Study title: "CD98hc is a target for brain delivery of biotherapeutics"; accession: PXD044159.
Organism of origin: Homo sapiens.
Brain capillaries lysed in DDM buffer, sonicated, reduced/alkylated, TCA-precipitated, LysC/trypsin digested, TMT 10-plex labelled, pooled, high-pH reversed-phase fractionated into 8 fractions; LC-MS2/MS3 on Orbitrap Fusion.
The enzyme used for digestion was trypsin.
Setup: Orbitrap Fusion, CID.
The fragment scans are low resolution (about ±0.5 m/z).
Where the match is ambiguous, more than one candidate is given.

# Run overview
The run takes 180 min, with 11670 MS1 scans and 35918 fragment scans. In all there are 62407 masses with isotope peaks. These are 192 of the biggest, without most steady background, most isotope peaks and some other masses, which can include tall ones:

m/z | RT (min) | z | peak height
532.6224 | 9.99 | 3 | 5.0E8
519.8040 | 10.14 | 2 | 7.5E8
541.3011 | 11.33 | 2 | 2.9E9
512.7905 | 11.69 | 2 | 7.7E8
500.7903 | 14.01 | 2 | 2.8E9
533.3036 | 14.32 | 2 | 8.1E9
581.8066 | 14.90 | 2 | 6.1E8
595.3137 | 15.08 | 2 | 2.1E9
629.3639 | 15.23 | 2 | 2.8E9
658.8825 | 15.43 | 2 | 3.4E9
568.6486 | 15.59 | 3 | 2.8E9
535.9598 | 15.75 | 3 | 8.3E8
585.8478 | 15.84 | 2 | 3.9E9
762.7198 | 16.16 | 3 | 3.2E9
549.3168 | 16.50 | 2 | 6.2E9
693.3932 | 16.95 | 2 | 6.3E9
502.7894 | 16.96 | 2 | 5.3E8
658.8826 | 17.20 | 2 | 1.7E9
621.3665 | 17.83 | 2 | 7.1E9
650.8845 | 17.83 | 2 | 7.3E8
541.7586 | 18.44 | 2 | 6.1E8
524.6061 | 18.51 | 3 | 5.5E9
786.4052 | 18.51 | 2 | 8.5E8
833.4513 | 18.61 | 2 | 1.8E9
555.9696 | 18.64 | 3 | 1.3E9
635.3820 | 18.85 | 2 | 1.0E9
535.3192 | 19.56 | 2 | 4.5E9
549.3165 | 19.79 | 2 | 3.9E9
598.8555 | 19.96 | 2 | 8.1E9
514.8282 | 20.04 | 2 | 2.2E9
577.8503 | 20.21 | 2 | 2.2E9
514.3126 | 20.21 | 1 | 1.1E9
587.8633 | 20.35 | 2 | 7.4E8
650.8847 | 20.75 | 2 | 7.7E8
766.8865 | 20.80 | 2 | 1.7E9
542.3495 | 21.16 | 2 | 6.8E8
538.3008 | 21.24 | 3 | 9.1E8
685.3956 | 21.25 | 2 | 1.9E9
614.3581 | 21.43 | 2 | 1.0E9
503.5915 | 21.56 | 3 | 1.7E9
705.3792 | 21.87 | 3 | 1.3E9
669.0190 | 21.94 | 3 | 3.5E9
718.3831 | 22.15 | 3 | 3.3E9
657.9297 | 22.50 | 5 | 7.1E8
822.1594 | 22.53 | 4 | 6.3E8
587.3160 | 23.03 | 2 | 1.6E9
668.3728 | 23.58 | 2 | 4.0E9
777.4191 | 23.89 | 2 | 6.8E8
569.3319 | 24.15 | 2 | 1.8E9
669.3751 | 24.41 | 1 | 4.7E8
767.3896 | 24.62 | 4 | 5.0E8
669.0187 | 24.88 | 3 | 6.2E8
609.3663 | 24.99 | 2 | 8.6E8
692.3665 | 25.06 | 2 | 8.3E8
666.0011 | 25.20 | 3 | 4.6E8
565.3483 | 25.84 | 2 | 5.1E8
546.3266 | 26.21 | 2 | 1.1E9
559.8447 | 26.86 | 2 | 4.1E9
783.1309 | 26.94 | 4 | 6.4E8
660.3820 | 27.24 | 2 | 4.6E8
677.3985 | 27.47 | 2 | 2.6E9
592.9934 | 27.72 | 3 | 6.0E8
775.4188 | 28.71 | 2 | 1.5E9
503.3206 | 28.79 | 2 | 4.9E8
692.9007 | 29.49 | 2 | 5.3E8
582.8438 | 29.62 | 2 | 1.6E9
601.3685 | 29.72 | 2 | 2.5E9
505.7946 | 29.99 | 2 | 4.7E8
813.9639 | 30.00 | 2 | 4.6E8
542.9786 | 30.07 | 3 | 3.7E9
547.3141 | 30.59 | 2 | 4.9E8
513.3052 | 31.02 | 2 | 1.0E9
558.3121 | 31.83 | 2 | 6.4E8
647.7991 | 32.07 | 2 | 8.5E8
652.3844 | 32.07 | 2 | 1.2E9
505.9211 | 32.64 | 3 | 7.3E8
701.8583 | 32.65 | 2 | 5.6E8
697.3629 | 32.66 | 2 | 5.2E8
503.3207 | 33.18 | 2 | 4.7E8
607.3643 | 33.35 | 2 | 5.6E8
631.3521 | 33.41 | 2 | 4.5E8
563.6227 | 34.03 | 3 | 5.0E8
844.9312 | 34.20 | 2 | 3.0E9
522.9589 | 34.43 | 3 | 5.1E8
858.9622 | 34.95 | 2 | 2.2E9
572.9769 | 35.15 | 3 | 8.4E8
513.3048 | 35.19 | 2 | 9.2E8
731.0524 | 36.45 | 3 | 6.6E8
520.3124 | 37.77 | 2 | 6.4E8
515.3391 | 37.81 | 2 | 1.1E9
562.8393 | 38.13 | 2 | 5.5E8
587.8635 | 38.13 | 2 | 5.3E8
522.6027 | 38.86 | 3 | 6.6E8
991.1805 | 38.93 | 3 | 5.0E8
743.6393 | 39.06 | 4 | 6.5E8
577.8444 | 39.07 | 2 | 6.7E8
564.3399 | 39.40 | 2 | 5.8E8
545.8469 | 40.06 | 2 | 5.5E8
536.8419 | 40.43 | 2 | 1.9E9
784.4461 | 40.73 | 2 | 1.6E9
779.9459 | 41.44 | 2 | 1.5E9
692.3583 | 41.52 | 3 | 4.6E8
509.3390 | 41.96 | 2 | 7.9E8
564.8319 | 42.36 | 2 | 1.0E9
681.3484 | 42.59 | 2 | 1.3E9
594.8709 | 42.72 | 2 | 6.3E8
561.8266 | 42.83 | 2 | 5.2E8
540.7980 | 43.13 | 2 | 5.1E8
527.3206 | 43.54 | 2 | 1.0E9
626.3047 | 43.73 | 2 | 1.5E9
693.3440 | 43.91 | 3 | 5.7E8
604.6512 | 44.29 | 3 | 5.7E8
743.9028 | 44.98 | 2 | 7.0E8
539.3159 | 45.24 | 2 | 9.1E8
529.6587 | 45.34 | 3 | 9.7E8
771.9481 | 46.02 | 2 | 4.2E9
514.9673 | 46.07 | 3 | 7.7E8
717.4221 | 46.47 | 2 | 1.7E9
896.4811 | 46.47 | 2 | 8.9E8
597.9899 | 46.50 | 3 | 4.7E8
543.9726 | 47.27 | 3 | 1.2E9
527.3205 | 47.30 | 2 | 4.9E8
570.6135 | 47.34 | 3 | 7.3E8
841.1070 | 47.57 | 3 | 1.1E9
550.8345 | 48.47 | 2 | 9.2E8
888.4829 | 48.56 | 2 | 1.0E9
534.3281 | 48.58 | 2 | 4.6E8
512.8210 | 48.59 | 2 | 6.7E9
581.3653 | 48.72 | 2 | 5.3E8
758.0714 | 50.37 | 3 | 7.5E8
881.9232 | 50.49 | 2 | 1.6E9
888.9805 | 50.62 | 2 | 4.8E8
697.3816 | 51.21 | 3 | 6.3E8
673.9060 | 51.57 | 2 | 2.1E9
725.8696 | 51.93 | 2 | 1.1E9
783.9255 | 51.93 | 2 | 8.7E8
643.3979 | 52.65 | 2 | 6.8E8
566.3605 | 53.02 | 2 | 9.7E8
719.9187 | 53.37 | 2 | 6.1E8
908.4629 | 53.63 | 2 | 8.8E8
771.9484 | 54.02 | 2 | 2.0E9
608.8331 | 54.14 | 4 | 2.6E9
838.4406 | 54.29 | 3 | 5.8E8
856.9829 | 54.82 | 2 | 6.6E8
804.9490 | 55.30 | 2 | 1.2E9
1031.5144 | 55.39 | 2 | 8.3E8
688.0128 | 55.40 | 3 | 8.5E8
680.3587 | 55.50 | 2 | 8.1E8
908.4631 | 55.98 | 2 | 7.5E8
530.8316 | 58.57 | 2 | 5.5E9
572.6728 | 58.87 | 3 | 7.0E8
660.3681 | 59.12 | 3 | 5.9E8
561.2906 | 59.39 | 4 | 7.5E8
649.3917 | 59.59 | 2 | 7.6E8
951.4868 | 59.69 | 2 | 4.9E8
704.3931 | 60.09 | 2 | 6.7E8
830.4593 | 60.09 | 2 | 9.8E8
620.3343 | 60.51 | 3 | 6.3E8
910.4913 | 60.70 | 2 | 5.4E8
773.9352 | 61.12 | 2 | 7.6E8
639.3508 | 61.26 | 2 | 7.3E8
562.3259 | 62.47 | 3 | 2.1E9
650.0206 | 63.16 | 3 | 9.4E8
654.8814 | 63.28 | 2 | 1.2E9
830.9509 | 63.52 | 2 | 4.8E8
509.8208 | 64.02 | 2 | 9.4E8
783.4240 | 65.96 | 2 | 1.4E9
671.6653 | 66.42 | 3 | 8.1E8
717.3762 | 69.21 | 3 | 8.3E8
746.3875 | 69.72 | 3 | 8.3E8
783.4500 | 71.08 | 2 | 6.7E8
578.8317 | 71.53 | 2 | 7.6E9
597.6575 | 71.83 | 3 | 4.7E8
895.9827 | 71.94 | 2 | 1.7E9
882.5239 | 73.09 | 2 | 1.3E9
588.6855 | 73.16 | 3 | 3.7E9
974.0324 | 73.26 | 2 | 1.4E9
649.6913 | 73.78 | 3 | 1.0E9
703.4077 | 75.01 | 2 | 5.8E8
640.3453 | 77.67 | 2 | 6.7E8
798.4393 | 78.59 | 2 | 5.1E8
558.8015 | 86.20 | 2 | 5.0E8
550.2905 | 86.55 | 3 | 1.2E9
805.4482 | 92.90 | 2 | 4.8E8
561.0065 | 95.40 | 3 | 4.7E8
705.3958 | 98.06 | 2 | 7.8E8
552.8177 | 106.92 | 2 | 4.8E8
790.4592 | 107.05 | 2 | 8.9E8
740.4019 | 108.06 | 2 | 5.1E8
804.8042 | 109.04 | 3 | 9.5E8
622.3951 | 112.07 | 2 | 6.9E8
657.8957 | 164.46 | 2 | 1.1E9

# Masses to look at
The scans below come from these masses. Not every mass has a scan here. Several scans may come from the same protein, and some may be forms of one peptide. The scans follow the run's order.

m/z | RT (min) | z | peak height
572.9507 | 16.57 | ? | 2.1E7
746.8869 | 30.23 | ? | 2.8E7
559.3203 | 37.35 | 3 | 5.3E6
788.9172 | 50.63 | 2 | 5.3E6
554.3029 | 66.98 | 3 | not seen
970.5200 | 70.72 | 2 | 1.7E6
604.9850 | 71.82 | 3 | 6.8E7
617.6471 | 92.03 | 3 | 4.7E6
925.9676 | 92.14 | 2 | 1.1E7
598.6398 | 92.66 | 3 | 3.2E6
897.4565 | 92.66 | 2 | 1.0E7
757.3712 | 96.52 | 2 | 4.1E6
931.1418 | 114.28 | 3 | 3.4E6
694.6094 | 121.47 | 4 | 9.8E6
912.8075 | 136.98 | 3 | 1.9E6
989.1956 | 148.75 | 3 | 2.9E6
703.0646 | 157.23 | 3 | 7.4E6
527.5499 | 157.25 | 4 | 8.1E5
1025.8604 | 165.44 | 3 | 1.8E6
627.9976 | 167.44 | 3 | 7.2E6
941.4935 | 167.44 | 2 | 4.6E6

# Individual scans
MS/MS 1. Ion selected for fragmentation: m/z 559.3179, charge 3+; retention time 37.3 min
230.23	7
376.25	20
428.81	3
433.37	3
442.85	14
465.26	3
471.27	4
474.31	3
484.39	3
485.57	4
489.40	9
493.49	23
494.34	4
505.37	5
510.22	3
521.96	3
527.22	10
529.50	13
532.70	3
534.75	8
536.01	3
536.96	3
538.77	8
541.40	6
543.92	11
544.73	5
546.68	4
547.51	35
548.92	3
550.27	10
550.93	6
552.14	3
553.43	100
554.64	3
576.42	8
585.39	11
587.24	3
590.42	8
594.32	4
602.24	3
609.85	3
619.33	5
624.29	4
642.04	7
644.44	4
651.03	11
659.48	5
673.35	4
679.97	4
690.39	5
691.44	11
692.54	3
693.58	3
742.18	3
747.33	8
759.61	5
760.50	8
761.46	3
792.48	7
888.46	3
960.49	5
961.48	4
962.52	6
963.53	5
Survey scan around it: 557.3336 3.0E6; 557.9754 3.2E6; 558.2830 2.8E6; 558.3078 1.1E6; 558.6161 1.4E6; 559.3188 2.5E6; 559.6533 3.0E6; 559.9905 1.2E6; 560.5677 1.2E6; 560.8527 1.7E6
Top hit: [+229.1629]-EYPGAHTTTIK[+229.1629]
P(correct): 99%
Other possibilities: -
From: Glutamate receptor 2 (GRIA2, P42262)
Identified fragments: y1 (376.25), b6++ (442.85), y6++ (465.26), y2 (489.40), b7++ (493.49), y8++ (529.50), b8++ (543.92), prec-H2O+++ (553.43), b9-H2O++ (585.39), y3 (590.42), b9++ (594.32), b3 (619.33), b10++ (651.03), y10++ (659.48), y4 (691.44), y4 13C (692.54), b5 (747.33), y5 (792.48)

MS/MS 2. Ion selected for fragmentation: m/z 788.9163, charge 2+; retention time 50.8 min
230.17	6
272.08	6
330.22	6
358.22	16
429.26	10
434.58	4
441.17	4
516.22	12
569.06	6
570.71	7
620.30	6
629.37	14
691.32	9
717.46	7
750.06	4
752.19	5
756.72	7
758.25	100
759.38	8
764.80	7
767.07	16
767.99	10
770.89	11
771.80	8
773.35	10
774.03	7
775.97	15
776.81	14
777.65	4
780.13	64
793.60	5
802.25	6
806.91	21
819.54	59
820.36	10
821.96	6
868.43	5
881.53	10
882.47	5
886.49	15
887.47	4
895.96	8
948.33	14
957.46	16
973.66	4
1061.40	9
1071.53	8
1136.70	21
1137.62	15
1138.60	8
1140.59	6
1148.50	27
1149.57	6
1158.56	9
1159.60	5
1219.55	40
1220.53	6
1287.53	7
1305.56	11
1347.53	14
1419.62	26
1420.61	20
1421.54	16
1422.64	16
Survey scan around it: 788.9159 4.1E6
Top hit: [+229.1629]-QASLEQANSFPR
P(correct): 99%
Other possibilities: -
From: Myc target protein 1 (MYCT1, Q8N699)
Identified fragments: y2 (272.08), a1 (330.22), b1 (358.22), b2 (429.26), b3 (516.22), y5 (620.30), b4 (629.37), y6 (691.32), b5 (758.25), b5 13C (759.38), prec-H2O++ (780.13), y7-NH3 (802.25), y7 (819.54), y7 13C (820.36), b6-H2O (868.43), b6 (886.49), b6 13C (887.47), y8 (948.33), b7 (957.46), y9 (1061.40), b8 (1071.53), b9-H2O (1140.59), y10 (1148.50), y10 13C (1149.57), b9 (1158.56), b9 13C (1159.60), y11 (1219.55), y11 13C (1220.53), b10-H2O (1287.53), b10 (1305.56)

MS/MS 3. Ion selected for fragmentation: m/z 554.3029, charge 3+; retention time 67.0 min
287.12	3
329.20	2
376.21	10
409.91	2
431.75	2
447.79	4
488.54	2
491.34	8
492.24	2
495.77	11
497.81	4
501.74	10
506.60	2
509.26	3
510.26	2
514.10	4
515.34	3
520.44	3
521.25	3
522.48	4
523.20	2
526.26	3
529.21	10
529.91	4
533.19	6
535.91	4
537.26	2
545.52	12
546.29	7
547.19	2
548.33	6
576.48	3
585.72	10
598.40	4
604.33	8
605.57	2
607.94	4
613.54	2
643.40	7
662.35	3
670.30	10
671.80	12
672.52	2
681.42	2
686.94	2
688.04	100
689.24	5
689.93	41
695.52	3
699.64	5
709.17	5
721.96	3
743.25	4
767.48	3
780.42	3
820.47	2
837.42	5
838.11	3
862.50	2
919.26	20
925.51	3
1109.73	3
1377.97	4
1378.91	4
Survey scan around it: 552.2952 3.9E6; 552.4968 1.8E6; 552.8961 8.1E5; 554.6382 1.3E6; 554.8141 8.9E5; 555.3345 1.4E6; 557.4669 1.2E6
Top hit: TGQPM[+15.9949]IHIYLDK[+229.1629]
P(correct): 75%
Other possibilities: TGQP[+15.9949]MIHIYLDK[+229.1629] (25%)
From: RNA-binding protein EWS (EWSR1, Q01844)
Identified fragments, taking the likeliest candidate: b3 (287.12), y1 (376.21), b8++ (447.79), y2 (491.34), y2 13C (492.24), y10-H2O+++ (495.77), y10+++ (501.74), y6++ (509.26), b5-NH3 (514.10), b9++ (529.21), b10++ (585.72), y3 (604.33), b11++ (643.40), y9++ (688.04), y4 (767.48), y11++ (780.42), y5-H2O (862.50)

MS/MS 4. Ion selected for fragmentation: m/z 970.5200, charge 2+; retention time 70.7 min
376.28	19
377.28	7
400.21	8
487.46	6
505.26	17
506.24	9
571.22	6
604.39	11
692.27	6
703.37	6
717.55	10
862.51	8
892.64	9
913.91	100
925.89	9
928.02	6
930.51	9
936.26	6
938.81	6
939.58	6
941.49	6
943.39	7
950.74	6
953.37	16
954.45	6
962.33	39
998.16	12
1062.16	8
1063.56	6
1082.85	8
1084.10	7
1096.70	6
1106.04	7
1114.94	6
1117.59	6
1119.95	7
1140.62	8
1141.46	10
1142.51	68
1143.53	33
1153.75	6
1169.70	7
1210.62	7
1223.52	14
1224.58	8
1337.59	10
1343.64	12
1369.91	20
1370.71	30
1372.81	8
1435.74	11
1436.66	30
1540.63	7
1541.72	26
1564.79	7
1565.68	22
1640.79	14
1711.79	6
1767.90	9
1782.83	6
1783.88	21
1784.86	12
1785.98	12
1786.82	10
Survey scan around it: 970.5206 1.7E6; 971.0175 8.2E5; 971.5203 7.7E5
Top hit: [+229.1629]-AVGNC[+57.0215]SYNQLVEK[+229.1629]
P(correct): 99%
Other possibilities: -
From: Ubiquitin carboxyl-terminal hydrolase MINDY-2 (MINDY2, Q8NBR6)
Identified fragments: y1 (376.28), y1 13C (377.28), b2 (400.21), y2-H2O (487.46), y2 (505.26), b4 (571.22), y3 (604.39), a5 (703.37), y4 (717.55), y6-H2O (941.49), prec-NH3++ (962.33), b9 (1223.52), b9 13C (1224.58), y9 (1369.91), b11 (1435.74), y11 (1540.63), b12 (1564.79)

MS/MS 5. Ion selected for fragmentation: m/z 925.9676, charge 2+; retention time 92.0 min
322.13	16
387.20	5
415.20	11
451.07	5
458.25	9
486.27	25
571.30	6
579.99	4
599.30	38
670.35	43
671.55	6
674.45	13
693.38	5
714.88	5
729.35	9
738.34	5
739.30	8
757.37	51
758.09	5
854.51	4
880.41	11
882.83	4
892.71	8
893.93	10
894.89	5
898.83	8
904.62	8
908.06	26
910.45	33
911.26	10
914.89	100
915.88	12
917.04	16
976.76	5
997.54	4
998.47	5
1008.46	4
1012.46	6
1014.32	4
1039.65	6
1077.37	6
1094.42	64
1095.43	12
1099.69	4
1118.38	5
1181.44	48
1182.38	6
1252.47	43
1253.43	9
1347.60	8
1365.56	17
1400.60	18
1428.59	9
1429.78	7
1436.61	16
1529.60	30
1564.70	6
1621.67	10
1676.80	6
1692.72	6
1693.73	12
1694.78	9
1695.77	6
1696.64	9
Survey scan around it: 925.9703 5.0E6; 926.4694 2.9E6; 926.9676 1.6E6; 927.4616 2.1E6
Top hit: [+229.1629]-GQALASPGSC[+57.0215]LEEFR
P(correct): 99%
Other possibilities: -
From: Collagen alpha-1(IV) chain (COL4A1, P02462) (or a close relative)
Identified fragments: y2 (322.13), a2 (387.20), b2 (415.20), y3 (451.07), a3 (458.25), b3 (486.27), a4 (571.30), b4 (599.30), b5 (670.35), b5 13C (671.55), y12-H2O++ (674.45), y5 (693.38), a6 (729.35), b6-H2O (739.30), b6 (757.37), b7 (854.51), prec-H2O++ (917.04), b9 (998.47), y9-NH3 (1077.37), y9 (1094.42), y9 13C (1095.43), y10 (1181.44), y10 13C (1182.38), y11 (1252.47), y11 13C (1253.43), y12-H2O (1347.60), y12 (1365.56), b12 (1400.60), y13 (1436.61), b13 (1529.60), y14 (1564.70), b14 (1676.80)

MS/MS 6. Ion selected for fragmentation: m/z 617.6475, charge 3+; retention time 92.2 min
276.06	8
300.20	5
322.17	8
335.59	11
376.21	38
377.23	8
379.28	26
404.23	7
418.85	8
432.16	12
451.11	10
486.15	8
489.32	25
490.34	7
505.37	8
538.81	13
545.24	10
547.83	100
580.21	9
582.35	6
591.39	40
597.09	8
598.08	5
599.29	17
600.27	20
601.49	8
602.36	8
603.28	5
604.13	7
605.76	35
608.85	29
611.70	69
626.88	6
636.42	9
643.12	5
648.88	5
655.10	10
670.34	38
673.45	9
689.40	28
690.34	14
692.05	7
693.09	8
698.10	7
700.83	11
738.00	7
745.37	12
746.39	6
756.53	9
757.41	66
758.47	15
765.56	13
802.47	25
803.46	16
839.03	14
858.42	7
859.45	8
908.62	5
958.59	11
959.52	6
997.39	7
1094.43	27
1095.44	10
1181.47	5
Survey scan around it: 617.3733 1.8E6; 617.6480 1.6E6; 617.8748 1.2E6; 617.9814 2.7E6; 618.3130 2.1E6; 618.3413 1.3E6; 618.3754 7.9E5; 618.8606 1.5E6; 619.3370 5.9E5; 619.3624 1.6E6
Same neutral mass as scan 5, at another charge and at about the same time. Shared peaks include scan 5's b3, b4, b5, b6, y2, y3, y9 and y10.
Top hit: [+229.1629]-GQALASPGSC[+57.0215]LEEFR
P(correct): 99%
Other possibilities: -
From: Collagen alpha-1(IV) chain (COL4A1, P02462) (or a close relative)
Identified fragments: y2 (322.17), b6++ (379.28), y3 (451.11), b3 (486.15), y9-H2O++ (538.81), y9++ (547.83), y4 (580.21), y10++ (591.39), b4 (599.29), prec-H2O+++ (611.70), y11++ (626.88), b11++ (636.42), b5 (670.34), b12++ (700.83), b13-H2O++ (756.53), b6 (757.41), b6 13C (758.47), b13++ (765.56), b14++ (839.03), y8 (997.39), y9 (1094.43), y9 13C (1095.44), y10 (1181.47)

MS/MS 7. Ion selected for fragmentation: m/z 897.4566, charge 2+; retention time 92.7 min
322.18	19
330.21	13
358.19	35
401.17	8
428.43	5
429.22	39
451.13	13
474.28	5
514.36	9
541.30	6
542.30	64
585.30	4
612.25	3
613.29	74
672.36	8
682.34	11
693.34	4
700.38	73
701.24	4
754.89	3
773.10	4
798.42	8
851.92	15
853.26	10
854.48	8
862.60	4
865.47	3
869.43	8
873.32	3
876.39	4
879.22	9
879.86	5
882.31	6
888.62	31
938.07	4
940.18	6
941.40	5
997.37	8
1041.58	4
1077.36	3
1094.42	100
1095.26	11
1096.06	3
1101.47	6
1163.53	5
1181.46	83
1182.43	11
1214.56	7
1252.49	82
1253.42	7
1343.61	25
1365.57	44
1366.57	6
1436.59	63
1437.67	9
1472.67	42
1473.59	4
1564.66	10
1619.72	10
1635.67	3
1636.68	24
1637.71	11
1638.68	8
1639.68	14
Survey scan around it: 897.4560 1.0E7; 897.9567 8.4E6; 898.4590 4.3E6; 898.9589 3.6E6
Against scan 5, the neutral mass is about 57.02 Da lighter. Recurring here: that scan's y2, y3, y5, y9, y10, y11, y12 and y13. Moved by the same mass: scan 5's b2 to 358.19 (b1 here), b3 to 429.22 (b2 here), b4 to 542.30 (b3 here), b5 to 613.29 (b4 here), b6 to 700.38 (b5 here).
Top hit: [+229.1629]-QALASPGSC[+57.0215]LEEFR
P(correct): 99%
Other possibilities: -
From: Collagen alpha-1(IV) chain (COL4A1, P02462) (or a close relative)
Identified fragments: y2 (322.18), a1 (330.21), b1 (358.19), a2 (401.17), b2 (429.22), y3 (451.13), a3 (514.36), b3 (542.30), a4 (585.30), b4 (613.29), a5 (672.36), b5-H2O (682.34), y5 (693.34), b5 (700.38), b5 13C (701.24), y6 (853.26), prec-H2O++ (888.62), y8 (997.37), y9-NH3 (1077.36), y9 (1094.42), y9 13C (1095.26), b9 (1101.47), y10-H2O (1163.53), y10 (1181.46), y10 13C (1182.43), b10 (1214.56), y11 (1252.49), y11 13C (1253.42), b11 (1343.61), y12 (1365.57), y12 13C (1366.57), y13 (1436.59), y13 13C (1437.67), b12 (1472.67), b12 13C (1473.59), b13 (1619.72)

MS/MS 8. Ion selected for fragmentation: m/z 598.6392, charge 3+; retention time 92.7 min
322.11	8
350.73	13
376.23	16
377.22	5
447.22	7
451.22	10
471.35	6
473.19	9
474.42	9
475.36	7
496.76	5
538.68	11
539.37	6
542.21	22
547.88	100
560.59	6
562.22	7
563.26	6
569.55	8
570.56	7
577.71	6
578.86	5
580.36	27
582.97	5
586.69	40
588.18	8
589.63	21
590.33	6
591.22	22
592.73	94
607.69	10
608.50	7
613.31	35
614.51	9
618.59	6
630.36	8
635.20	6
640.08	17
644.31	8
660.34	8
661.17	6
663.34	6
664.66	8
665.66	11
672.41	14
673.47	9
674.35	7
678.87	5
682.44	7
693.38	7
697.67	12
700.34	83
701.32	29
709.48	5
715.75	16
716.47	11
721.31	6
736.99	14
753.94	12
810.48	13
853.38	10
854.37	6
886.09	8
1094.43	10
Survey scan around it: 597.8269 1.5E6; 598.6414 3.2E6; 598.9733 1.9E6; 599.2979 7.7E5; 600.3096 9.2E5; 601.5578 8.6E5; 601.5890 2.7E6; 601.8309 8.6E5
Same neutral mass as scan 7, in a different charge state and at about the same time. Recurring here: scan 7's b4, b5, y2, y3, y5, y6 and y9.
Top hit: [+229.1629]-QALASPGSC[+57.0215]LEEFR
P(correct): 99%
Other possibilities: -
From: Collagen alpha-1(IV) chain (COL4A1, P02462) (or a close relative)
Identified fragments: y2 (322.11), y3 (451.22), y9-H2O++ (538.68), b9-H2O++ or b3 (542.21), y9++ (547.88), y4-H2O (562.22), y4 (580.36), y10++ (591.22), prec-H2O+++ (592.73), b10++ (607.69), b4 (613.31), b4 13C (614.51), b11-H2O++ (663.34), b11++ or a5 (672.41), b5-H2O (682.44), y5 (693.38), b5 (700.34), b5 13C (701.32), b12++ (736.99), b13++ (810.48), y6 (853.38), y9 (1094.43)

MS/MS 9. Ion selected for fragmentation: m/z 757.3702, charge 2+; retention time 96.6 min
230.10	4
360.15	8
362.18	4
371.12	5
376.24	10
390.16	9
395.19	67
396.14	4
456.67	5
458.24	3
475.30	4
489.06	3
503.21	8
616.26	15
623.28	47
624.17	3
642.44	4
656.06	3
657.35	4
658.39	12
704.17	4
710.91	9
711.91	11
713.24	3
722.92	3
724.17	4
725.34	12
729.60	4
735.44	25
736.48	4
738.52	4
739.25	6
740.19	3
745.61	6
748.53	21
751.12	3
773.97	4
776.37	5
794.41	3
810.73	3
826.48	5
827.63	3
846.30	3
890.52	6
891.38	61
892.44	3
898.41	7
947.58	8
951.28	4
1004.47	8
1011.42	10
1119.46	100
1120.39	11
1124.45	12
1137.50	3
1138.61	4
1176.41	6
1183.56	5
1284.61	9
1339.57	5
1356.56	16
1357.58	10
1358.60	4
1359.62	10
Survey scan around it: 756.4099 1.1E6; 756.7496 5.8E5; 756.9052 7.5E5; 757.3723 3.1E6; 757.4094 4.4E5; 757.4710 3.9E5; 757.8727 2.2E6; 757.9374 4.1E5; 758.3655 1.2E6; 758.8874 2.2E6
Top hit: [+229.1629]-C[+57.0215]LIC[+57.0215]DIDGYR
P(correct): 99%
Other possibilities: -
From: Collagen alpha-1(IV) chain (COL4A1, P02462)
Identified fragments: a1 (362.18), b1 (390.16), y3 (395.19), y3 13C (396.14), a2 (475.30), b2 (503.21), b3 (616.26), y5 (623.28), y5 13C (624.17), prec-H2O++ (748.53), b4 (776.37), b5 (891.38), b5 13C (892.44), y7 (898.41), b6 (1004.47), y8 (1011.42), b7 (1119.46), b7 13C (1120.39), y9 (1124.45), b8 (1176.41), b9 (1339.57)

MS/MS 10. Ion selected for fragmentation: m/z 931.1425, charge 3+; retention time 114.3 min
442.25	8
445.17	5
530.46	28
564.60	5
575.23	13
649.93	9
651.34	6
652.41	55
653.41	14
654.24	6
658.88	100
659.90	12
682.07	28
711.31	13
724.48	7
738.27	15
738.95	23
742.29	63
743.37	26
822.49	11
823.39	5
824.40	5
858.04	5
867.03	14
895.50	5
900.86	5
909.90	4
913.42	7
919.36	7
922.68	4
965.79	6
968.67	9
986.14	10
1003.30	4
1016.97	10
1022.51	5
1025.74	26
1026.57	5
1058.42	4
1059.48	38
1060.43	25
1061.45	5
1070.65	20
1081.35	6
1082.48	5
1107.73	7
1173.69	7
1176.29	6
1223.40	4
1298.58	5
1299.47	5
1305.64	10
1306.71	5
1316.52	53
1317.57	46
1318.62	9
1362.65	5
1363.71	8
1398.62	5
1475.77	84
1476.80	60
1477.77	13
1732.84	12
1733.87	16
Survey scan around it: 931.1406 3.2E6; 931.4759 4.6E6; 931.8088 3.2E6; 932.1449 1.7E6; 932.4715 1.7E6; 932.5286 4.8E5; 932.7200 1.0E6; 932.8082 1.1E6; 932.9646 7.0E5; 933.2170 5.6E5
Top hit: [+229.1629]-IVPLP[+15.9949]GP[+15.9949]P[+15.9949]GAEGLP[+15.9949]GSP[+15.9949]GFP[+15.9949]GPQGDR
P(correct): 35%
Other possibilities: -
From: Collagen alpha-1(IV) chain (COL4A1, P02462), if the peptide is right
Identified fragments: b2 (442.25), y8++ (445.17), y10++ (530.46), y13-H2O++ (649.93), b4 (652.41), b4 13C (653.41), y13++ (658.88), b12++ (682.07), b13++ (738.27), y7 (742.29), y7 13C (743.37), b6 (822.49), b16-H2O++ (858.04), b16++ (867.03), b19-H2O++ or b19-NH3++ (1016.97), b19++ (1025.74), y10 (1059.48), y10 13C (1060.43), y22++ (1070.65), y13-H2O (1298.58), b11 (1305.64), b11 13C (1306.71), y13 (1316.52), y13 13C (1317.57), b12 (1362.65), b13 (1475.77), b13 13C (1476.80), b16 (1732.84)

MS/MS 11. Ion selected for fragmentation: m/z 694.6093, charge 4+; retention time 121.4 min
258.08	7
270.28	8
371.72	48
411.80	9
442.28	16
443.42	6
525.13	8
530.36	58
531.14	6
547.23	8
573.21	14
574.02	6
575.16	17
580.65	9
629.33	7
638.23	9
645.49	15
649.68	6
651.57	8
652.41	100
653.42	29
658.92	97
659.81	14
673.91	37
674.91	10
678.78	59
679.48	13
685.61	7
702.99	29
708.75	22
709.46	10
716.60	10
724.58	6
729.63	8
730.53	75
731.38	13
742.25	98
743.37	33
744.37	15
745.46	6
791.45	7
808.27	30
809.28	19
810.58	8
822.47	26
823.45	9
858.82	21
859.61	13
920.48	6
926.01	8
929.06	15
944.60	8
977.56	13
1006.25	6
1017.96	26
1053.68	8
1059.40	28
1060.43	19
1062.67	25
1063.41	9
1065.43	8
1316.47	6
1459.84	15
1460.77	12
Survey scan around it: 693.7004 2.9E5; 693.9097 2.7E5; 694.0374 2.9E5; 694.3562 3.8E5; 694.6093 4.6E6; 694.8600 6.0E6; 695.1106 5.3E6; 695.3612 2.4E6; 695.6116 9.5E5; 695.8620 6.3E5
Top hit: [+229.1629]-IVPLP[+15.9949]GPP[+15.9949]GAEGLP[+15.9949]GSP[+15.9949]GFP[+15.9949]GPQGDR
P(correct): 35%
Other possibilities: -
From: Collagen alpha-1(IV) chain (COL4A1, P02462), if the peptide is right
Identified fragments: b3++ (270.28), y7++ (371.72), b6++ (411.80), b2 (442.28), b2 13C (443.42), y10++ (530.36), y6 (629.33), b11++ (645.49), y13-H2O++ (649.68), b4 (652.41), b4 13C (653.42), y13++ (658.92), b12++ (673.91), b13++ (730.53), y7 (742.25), y7 13C (743.37), y16++ (808.27), b6 (822.47), b6 13C (823.45), b16++ (858.82), y19++ (929.06), y20++ (977.56), y21++ (1006.25), b19++ (1017.96), y22-H2O++ (1053.68), y10 (1059.40), y10 13C (1060.43), y22++ (1062.67), y13 (1316.47), b13 (1459.84), b13 13C (1460.77)

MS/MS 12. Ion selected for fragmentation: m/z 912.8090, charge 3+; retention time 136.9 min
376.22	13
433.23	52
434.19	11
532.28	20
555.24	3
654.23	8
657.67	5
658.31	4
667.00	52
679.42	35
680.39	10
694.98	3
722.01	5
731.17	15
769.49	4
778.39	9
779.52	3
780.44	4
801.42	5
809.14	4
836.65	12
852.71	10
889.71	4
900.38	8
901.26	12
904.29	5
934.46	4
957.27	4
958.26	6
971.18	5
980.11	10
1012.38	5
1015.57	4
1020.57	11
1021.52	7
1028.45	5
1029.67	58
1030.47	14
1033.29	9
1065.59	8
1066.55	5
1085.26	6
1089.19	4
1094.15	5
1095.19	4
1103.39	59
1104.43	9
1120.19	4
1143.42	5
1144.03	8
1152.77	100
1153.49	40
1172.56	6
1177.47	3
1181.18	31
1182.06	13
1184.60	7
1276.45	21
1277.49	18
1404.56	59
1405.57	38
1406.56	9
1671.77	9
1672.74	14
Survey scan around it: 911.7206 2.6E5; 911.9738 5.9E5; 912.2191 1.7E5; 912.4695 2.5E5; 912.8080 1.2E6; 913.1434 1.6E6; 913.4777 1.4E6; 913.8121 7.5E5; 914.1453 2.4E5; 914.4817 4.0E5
Top hit: YGGPPPDSVYSGVQPGIGTEVFVGK[+229.1629]
P(correct): 99%
Other possibilities: -
From: Heterogeneous nuclear ribonucleoprotein R (HNRNPR, O43390)
Identified fragments: y1 (376.22), y2 (433.23), y2 13C (434.19), y3 (532.28), y11++ (667.00), y4 (679.42), y4 13C (680.39), y12-H2O++ (722.01), y12++ (731.17), y5 (778.39), y5 13C (779.52), y13++ (780.44), y14++ (809.14), b17++ (836.65), y15++ (852.71), y16++ (934.46), b20++ (980.11), b21-H2O++ (1020.57), b21++ (1029.67), b10 (1033.29), y8 (1065.59), y8 13C (1066.55), b22-H2O++ (1094.15), b22++ (1103.39), b23-H2O++ (1143.42), b23++ (1152.77), b12 (1177.47), b24++ (1181.18), b13 (1276.45), b13 13C (1277.49), b14 (1404.56), b14 13C (1405.57), b17 (1671.77)

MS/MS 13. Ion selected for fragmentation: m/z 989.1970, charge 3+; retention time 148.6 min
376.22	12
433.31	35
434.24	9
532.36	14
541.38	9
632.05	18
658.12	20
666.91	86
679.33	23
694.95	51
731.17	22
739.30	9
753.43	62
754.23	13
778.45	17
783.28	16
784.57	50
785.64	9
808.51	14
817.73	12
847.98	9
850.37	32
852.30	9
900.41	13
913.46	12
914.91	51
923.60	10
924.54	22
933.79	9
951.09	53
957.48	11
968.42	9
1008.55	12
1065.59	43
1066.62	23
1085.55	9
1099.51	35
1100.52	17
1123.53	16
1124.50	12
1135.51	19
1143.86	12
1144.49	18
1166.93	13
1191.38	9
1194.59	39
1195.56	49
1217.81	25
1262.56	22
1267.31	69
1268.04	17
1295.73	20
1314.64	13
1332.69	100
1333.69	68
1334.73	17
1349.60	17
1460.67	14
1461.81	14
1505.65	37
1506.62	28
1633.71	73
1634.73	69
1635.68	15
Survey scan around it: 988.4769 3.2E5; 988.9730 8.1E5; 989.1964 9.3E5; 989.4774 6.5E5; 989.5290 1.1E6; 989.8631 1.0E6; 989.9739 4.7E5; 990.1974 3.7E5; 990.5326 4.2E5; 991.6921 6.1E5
Compared with scan 12, the neutral mass is about 229.16 Da heavier. The peaks in common include scan 12's y2, y3, y4, y5, y8, y11++, y12++ and y15++. Moved by the same mass, divided by the ion's charge: scan 12's b10 to 1262.56, b13 to 1505.65, b14 to 1633.71, b17++ to 951.09, b21++ to 1144.49.
Top hit: [+229.1629]-YGGPPPDSVYSGVQPGIGTEVFVGK[+229.1629]
P(correct): 99%
Other possibilities: -
From: Heterogeneous nuclear ribonucleoprotein R (HNRNPR, O43390)
Identified fragments: y1 (376.22), y2 (433.31), y2 13C (434.24), y3 (532.36), y11++ (666.91), y4 (679.33), b12-H2O++ (694.95), y12++ (731.17), b13++ (753.43), y5 (778.45), b14-H2O++ (808.51), b14++ (817.73), y15++ (852.30), b7 (913.46), b17++ (951.09), y7 (1008.55), y8 (1065.59), y8 13C (1066.62), b20-H2O++ (1085.55), b9 (1099.51), b9 13C (1100.52), b21++ (1144.49), b22++ (1217.81), b10 (1262.56), b23++ (1267.31), b24++ (1295.73), y11-H2O (1314.64), y11 (1332.69), y11 13C (1333.69), b11 (1349.60), y12 (1460.67), y12 13C (1461.81), b13 (1505.65), b13 13C (1506.62), b14 (1633.71), b14 13C (1634.73)

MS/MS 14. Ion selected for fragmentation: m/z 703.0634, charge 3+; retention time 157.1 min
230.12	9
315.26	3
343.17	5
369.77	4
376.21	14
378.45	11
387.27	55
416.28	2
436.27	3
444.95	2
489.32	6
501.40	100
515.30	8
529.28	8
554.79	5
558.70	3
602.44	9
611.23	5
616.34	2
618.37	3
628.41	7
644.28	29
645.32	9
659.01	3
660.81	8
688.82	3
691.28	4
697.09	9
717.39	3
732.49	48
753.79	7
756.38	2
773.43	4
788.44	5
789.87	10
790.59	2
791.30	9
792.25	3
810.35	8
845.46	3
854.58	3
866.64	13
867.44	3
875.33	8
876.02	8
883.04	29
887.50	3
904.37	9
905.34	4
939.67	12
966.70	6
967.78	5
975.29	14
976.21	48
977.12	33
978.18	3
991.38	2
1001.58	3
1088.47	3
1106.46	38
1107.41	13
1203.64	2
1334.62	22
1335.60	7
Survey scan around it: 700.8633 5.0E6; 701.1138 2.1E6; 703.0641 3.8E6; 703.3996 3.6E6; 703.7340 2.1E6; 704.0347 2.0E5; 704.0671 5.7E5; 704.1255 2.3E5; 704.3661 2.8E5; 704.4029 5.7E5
Top hit: [+229.1629]-IGEDFISDLDQLRK[+229.1629]
P(correct): 99%
Other possibilities: -
From: Glycogen phosphorylase, muscle form (PYGM, P11217)
Identified fragments: a1 (315.26), b1 (343.17), y1 (376.21), y4++ (387.27), y6++ or a3 (501.40), y2-NH3 (515.30), b3 (529.28), y7++ (558.70), y8++ (602.44), y3-NH3 (628.41), b4 (644.28), prec-H2O+++ (697.09), y10++ (732.49), y4-NH3 (756.38), y4 (773.43), b12++ (788.44), y11++ (789.87), b5 (791.30), b5 13C (792.25), y12++ (854.58), b13++ (866.64), y13++ (883.04), b6 (904.37), b6 13C (905.34), b7 (991.38), y6 (1001.58), b8-H2O (1088.47), b8 (1106.46), b8 13C (1107.41), y8 (1203.64), b10 (1334.62), b10 13C (1335.60)

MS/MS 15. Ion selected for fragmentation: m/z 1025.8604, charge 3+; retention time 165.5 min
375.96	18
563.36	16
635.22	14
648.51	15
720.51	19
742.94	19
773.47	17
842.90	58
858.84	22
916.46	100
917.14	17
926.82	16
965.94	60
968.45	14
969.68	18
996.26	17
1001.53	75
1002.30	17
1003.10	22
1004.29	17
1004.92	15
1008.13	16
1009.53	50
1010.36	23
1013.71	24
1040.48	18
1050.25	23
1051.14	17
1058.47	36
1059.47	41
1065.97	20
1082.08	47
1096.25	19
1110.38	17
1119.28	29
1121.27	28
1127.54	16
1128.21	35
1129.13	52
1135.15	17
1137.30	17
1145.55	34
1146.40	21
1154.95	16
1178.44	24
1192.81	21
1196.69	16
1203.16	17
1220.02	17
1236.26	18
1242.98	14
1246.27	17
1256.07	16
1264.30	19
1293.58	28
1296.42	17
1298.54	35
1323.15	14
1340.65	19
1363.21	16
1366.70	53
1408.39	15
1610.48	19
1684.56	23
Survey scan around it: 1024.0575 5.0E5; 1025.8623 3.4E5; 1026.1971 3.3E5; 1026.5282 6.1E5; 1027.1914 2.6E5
Top hit: [+229.1629]-ELPSEQQEQWEAFVSGPLAETNK[+229.1629]
P(correct): 90%
Other possibilities: -
From: Serine/threonine-protein phosphatase 6 regulatory subunit 1 (PPP6R1, Q9UPN7)
Identified fragments: b10++ (742.94), b12++ (842.90), b13++ (916.46), b14++ (965.94), y7 (1001.53), b15++ (1009.53), y8-H2O (1040.48), y8 (1058.47), y17++ (1082.08), y9-H2O (1127.54), y9 (1145.55), y9 13C (1146.40), b19++ (1178.44), b20++ (1242.98), b21++ or y21-H2O++ (1293.58), b9 (1298.54)

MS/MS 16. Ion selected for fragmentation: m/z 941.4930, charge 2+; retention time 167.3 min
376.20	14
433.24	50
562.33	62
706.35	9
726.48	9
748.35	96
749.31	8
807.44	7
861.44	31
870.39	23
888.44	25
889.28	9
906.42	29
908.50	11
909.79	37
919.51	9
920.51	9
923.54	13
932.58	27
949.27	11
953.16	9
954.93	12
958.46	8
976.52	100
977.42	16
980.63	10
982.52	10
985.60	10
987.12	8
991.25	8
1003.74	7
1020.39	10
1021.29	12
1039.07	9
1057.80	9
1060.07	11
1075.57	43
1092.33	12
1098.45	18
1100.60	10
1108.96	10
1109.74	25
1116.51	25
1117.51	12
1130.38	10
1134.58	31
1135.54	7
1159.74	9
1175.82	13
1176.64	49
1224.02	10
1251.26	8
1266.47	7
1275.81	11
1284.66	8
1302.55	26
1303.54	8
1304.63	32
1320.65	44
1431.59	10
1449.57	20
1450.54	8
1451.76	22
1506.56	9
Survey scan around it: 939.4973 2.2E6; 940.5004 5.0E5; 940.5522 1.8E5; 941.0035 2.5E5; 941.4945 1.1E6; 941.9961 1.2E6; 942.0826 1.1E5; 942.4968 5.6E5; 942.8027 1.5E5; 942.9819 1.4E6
Top hit: TTDIFQTVDLWEGK[+229.1629]
P(correct): 99%
Other possibilities: -
From: Transgelin-3 (TAGLN3, Q9UI15) (or a close relative)
Identified fragments: y1 (376.20), y2 (433.24), y3 (562.33), b6 (706.35), y10++ (726.48), y4 (748.35), y4 13C (749.31), b7 (807.44), y5 (861.44), b8-H2O (888.44), b8-H2O 13C (889.28), b8 (906.42), prec-H2O++ (932.58), y6-H2O (958.46), y6 (976.52), y6 13C (977.42), y7 (1075.57), b10-H2O (1116.51), b10 (1134.58), b10 13C (1135.54), y8 (1176.64), b11-H2O (1302.55), y9 (1304.63), b11 (1320.65), b12-H2O (1431.59), b12 (1449.57), b12 13C (1450.54), y10 (1451.76), b13 (1506.56)

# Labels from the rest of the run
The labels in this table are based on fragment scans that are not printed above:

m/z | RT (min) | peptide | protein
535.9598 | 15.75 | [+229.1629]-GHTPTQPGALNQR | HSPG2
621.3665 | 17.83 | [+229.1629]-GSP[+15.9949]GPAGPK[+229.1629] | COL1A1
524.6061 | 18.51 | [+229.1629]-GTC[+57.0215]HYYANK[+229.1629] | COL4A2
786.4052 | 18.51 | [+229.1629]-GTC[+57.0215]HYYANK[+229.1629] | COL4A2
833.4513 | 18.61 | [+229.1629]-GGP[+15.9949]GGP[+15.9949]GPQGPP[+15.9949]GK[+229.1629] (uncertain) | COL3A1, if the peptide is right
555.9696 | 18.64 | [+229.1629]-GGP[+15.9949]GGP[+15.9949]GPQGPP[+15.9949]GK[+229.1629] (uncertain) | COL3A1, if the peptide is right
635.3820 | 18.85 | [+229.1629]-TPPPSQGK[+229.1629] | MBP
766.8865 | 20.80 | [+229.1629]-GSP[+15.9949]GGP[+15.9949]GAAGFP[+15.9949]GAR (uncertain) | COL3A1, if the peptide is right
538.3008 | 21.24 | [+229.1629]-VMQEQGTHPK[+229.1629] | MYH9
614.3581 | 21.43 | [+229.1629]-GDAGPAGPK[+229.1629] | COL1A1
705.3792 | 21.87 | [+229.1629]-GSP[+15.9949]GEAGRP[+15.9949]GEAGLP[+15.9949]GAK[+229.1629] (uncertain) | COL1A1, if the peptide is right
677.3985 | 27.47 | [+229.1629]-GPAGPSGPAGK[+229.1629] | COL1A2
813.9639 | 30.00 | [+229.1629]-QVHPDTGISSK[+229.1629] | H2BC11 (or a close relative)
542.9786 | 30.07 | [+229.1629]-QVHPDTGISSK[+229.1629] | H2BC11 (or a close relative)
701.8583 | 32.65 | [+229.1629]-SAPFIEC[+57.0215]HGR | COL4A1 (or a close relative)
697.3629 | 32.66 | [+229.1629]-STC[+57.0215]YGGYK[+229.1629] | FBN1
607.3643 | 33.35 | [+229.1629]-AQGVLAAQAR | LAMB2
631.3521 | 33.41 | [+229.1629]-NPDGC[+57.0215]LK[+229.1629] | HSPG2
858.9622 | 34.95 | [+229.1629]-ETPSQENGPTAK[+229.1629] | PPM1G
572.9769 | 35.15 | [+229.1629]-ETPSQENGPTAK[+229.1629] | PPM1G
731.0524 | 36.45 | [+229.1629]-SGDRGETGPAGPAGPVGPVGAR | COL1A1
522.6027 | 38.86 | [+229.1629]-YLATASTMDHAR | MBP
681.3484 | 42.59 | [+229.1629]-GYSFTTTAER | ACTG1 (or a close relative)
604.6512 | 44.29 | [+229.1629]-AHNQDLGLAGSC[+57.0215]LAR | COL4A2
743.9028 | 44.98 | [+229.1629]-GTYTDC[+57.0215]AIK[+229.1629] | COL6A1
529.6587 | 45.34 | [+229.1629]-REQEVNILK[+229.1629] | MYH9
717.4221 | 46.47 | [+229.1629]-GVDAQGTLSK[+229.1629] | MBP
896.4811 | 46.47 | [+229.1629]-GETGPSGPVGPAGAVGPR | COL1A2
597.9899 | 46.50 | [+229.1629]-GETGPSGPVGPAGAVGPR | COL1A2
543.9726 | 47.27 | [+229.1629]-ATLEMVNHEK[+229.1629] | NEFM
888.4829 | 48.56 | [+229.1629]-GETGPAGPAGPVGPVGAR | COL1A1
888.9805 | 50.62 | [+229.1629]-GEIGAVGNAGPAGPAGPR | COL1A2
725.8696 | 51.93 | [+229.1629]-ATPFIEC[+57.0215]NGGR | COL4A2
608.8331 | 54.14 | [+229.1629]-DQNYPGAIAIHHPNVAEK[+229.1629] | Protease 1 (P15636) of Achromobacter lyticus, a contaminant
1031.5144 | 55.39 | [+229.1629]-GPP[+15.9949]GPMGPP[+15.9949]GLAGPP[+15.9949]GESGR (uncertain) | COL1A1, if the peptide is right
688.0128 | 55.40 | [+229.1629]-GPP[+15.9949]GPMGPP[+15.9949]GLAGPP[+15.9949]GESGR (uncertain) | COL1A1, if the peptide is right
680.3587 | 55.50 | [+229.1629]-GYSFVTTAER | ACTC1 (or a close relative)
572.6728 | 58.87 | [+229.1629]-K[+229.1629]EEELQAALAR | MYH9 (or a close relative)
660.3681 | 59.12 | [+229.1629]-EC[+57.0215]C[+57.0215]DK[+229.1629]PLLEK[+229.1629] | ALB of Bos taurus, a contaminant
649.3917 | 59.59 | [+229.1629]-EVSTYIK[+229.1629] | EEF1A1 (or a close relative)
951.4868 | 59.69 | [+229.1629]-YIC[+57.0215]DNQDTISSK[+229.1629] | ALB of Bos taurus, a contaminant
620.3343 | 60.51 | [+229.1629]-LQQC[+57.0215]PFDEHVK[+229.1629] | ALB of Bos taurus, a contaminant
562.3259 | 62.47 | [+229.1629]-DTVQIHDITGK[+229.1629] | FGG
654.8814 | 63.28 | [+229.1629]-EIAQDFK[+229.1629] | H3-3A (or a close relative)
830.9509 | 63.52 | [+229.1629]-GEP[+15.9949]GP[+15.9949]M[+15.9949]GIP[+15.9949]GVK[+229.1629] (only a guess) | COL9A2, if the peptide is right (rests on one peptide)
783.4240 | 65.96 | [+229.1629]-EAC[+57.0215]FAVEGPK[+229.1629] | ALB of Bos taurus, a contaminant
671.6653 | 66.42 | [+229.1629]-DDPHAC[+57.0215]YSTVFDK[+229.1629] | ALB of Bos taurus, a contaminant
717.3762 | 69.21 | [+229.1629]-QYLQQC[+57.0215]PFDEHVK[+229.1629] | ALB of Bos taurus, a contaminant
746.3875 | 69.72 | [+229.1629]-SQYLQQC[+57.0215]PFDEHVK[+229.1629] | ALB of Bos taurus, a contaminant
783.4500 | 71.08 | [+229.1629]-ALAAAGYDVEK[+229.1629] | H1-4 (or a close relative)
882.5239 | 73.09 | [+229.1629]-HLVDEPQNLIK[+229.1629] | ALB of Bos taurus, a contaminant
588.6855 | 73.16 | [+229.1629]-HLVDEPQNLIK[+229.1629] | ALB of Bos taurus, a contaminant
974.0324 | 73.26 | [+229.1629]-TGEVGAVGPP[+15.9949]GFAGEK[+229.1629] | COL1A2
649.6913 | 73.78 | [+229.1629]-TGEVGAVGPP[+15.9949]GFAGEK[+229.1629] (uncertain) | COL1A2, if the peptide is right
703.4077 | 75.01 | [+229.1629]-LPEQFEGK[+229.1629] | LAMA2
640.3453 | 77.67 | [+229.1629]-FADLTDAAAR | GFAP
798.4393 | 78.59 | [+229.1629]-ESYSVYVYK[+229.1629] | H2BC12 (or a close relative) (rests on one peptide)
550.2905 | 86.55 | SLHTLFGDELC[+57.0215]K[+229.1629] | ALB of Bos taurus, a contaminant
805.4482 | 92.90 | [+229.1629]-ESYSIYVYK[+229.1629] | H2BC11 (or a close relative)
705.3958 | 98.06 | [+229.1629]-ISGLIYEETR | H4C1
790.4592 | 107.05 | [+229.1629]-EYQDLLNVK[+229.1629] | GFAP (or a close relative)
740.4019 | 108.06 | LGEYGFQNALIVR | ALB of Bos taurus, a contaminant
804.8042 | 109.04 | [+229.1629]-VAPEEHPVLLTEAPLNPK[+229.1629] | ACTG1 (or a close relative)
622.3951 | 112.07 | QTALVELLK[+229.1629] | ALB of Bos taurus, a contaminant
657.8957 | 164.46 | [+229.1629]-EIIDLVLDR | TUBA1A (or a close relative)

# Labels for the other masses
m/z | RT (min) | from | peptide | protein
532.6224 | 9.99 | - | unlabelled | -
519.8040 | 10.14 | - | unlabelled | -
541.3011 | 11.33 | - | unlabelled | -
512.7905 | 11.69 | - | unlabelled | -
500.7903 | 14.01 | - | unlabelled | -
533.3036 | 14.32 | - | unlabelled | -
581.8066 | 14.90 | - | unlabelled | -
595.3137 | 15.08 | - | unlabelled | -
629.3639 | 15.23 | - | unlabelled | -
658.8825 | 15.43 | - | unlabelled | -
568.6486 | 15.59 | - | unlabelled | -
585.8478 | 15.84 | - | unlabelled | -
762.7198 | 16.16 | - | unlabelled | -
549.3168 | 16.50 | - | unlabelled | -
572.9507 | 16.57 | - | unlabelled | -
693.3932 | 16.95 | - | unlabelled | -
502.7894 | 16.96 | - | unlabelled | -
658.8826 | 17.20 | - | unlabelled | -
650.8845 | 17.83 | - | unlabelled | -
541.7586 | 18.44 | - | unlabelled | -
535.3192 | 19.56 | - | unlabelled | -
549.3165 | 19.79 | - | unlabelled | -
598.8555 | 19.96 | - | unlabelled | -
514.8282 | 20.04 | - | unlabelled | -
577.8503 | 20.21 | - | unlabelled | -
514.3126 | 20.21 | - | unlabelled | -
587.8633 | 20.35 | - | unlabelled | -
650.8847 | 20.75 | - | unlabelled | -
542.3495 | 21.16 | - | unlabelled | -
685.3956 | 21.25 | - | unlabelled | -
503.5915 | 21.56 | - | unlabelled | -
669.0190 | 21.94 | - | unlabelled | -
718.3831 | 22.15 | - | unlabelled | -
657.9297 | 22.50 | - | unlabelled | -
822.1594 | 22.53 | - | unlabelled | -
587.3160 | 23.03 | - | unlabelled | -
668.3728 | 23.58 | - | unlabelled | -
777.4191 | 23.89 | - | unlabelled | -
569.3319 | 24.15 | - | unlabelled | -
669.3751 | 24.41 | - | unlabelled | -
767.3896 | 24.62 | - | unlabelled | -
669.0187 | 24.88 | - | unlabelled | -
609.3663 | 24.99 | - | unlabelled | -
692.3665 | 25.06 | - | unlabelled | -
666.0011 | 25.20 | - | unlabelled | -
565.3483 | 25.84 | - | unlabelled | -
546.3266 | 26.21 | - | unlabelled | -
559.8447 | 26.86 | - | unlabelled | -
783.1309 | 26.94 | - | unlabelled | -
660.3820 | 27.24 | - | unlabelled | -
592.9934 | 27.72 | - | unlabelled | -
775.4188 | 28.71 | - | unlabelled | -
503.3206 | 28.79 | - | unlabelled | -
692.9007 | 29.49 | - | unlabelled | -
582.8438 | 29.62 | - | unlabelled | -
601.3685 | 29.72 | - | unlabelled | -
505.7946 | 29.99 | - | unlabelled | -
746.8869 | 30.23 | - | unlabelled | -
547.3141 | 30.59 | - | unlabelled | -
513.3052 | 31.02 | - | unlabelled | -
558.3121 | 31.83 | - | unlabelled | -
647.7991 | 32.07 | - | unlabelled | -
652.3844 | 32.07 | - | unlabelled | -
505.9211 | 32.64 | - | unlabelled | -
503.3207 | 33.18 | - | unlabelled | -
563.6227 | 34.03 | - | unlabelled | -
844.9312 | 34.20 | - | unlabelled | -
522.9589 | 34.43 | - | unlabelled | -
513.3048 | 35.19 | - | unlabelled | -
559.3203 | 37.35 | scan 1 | [+229.1629]-EYPGAHTTTIK[+229.1629] | GRIA2
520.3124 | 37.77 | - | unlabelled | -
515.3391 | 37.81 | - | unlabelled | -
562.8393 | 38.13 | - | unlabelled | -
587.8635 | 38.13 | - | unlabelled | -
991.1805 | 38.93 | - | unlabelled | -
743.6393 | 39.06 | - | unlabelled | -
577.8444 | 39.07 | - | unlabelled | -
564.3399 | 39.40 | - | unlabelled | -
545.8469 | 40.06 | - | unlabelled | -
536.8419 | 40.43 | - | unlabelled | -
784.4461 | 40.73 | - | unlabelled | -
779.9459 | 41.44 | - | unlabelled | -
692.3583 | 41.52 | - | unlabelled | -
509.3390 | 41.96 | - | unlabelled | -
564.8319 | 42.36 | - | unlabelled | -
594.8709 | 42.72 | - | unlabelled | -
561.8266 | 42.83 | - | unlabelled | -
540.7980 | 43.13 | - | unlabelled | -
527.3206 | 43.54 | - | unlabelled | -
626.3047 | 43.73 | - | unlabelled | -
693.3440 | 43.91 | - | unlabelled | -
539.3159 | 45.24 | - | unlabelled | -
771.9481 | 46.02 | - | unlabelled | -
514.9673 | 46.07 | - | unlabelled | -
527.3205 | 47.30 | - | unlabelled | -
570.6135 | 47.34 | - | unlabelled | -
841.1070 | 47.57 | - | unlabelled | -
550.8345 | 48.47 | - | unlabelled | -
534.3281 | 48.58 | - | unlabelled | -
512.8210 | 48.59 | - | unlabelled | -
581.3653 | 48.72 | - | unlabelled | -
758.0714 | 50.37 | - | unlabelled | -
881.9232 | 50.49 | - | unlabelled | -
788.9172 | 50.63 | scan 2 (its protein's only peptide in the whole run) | [+229.1629]-QASLEQANSFPR | MYCT1 (rests on one peptide)
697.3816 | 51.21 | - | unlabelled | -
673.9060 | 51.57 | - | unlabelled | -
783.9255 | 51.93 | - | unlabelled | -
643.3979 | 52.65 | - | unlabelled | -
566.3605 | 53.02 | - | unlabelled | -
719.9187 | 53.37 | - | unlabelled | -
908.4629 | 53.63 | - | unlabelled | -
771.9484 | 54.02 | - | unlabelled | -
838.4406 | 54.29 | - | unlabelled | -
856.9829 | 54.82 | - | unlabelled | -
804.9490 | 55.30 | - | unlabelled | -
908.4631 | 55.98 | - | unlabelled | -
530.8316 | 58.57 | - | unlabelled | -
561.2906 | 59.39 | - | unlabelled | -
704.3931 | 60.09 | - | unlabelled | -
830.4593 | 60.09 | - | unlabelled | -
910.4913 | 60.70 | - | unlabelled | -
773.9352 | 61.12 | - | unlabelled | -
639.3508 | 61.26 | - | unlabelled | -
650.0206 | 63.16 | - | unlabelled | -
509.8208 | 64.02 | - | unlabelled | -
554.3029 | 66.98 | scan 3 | TGQPM[+15.9949]IHIYLDK[+229.1629] (site uncertain) | EWSR1
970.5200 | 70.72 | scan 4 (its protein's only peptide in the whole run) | [+229.1629]-AVGNC[+57.0215]SYNQLVEK[+229.1629] | MINDY2 (rests on one peptide)
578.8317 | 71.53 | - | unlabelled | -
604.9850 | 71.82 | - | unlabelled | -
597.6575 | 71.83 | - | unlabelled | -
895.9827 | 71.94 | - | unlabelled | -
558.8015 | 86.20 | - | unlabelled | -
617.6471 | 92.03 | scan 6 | [+229.1629]-GQALASPGSC[+57.0215]LEEFR | COL4A1 (or a close relative)
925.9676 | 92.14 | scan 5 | [+229.1629]-GQALASPGSC[+57.0215]LEEFR | COL4A1 (or a close relative)
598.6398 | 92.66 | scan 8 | [+229.1629]-QALASPGSC[+57.0215]LEEFR | COL4A1 (or a close relative)
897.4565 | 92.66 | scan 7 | [+229.1629]-QALASPGSC[+57.0215]LEEFR | COL4A1 (or a close relative)
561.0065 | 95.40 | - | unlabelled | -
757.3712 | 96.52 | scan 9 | [+229.1629]-C[+57.0215]LIC[+57.0215]DIDGYR | COL4A1
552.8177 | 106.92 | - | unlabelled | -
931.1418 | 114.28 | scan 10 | [+229.1629]-IVPLP[+15.9949]GP[+15.9949]P[+15.9949]GAEGLP[+15.9949]GSP[+15.9949]GFP[+15.9949]GPQGDR (only a guess) | COL4A1, if the peptide is right
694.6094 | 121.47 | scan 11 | [+229.1629]-IVPLP[+15.9949]GPP[+15.9949]GAEGLP[+15.9949]GSP[+15.9949]GFP[+15.9949]GPQGDR (only a guess) | COL4A1, if the peptide is right
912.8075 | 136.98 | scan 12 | YGGPPPDSVYSGVQPGIGTEVFVGK[+229.1629] | HNRNPR
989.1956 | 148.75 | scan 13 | [+229.1629]-YGGPPPDSVYSGVQPGIGTEVFVGK[+229.1629] | HNRNPR
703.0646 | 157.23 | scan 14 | [+229.1629]-IGEDFISDLDQLRK[+229.1629] | PYGM
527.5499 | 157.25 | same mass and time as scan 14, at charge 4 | [+229.1629]-IGEDFISDLDQLRK[+229.1629] | PYGM
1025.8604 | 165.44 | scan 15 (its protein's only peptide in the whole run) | [+229.1629]-ELPSEQQEQWEAFVSGPLAETNK[+229.1629] | PPP6R1 (rests on one peptide)
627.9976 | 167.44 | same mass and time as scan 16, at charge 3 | TTDIFQTVDLWEGK[+229.1629] | TAGLN3 (or a close relative)
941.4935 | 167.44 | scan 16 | TTDIFQTVDLWEGK[+229.1629] | TAGLN3 (or a close relative)

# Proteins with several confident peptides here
- Scans 5, 6, 7, 8 and 9: 3 peptides of Collagen alpha-1(IV) chain (COL4A1, P02462). These scans cover residues 467-476 and 1595-1609 of its 1669 residues. 2 of the peptides could also come from a close relative. Scans 10 and 11 may belong here too.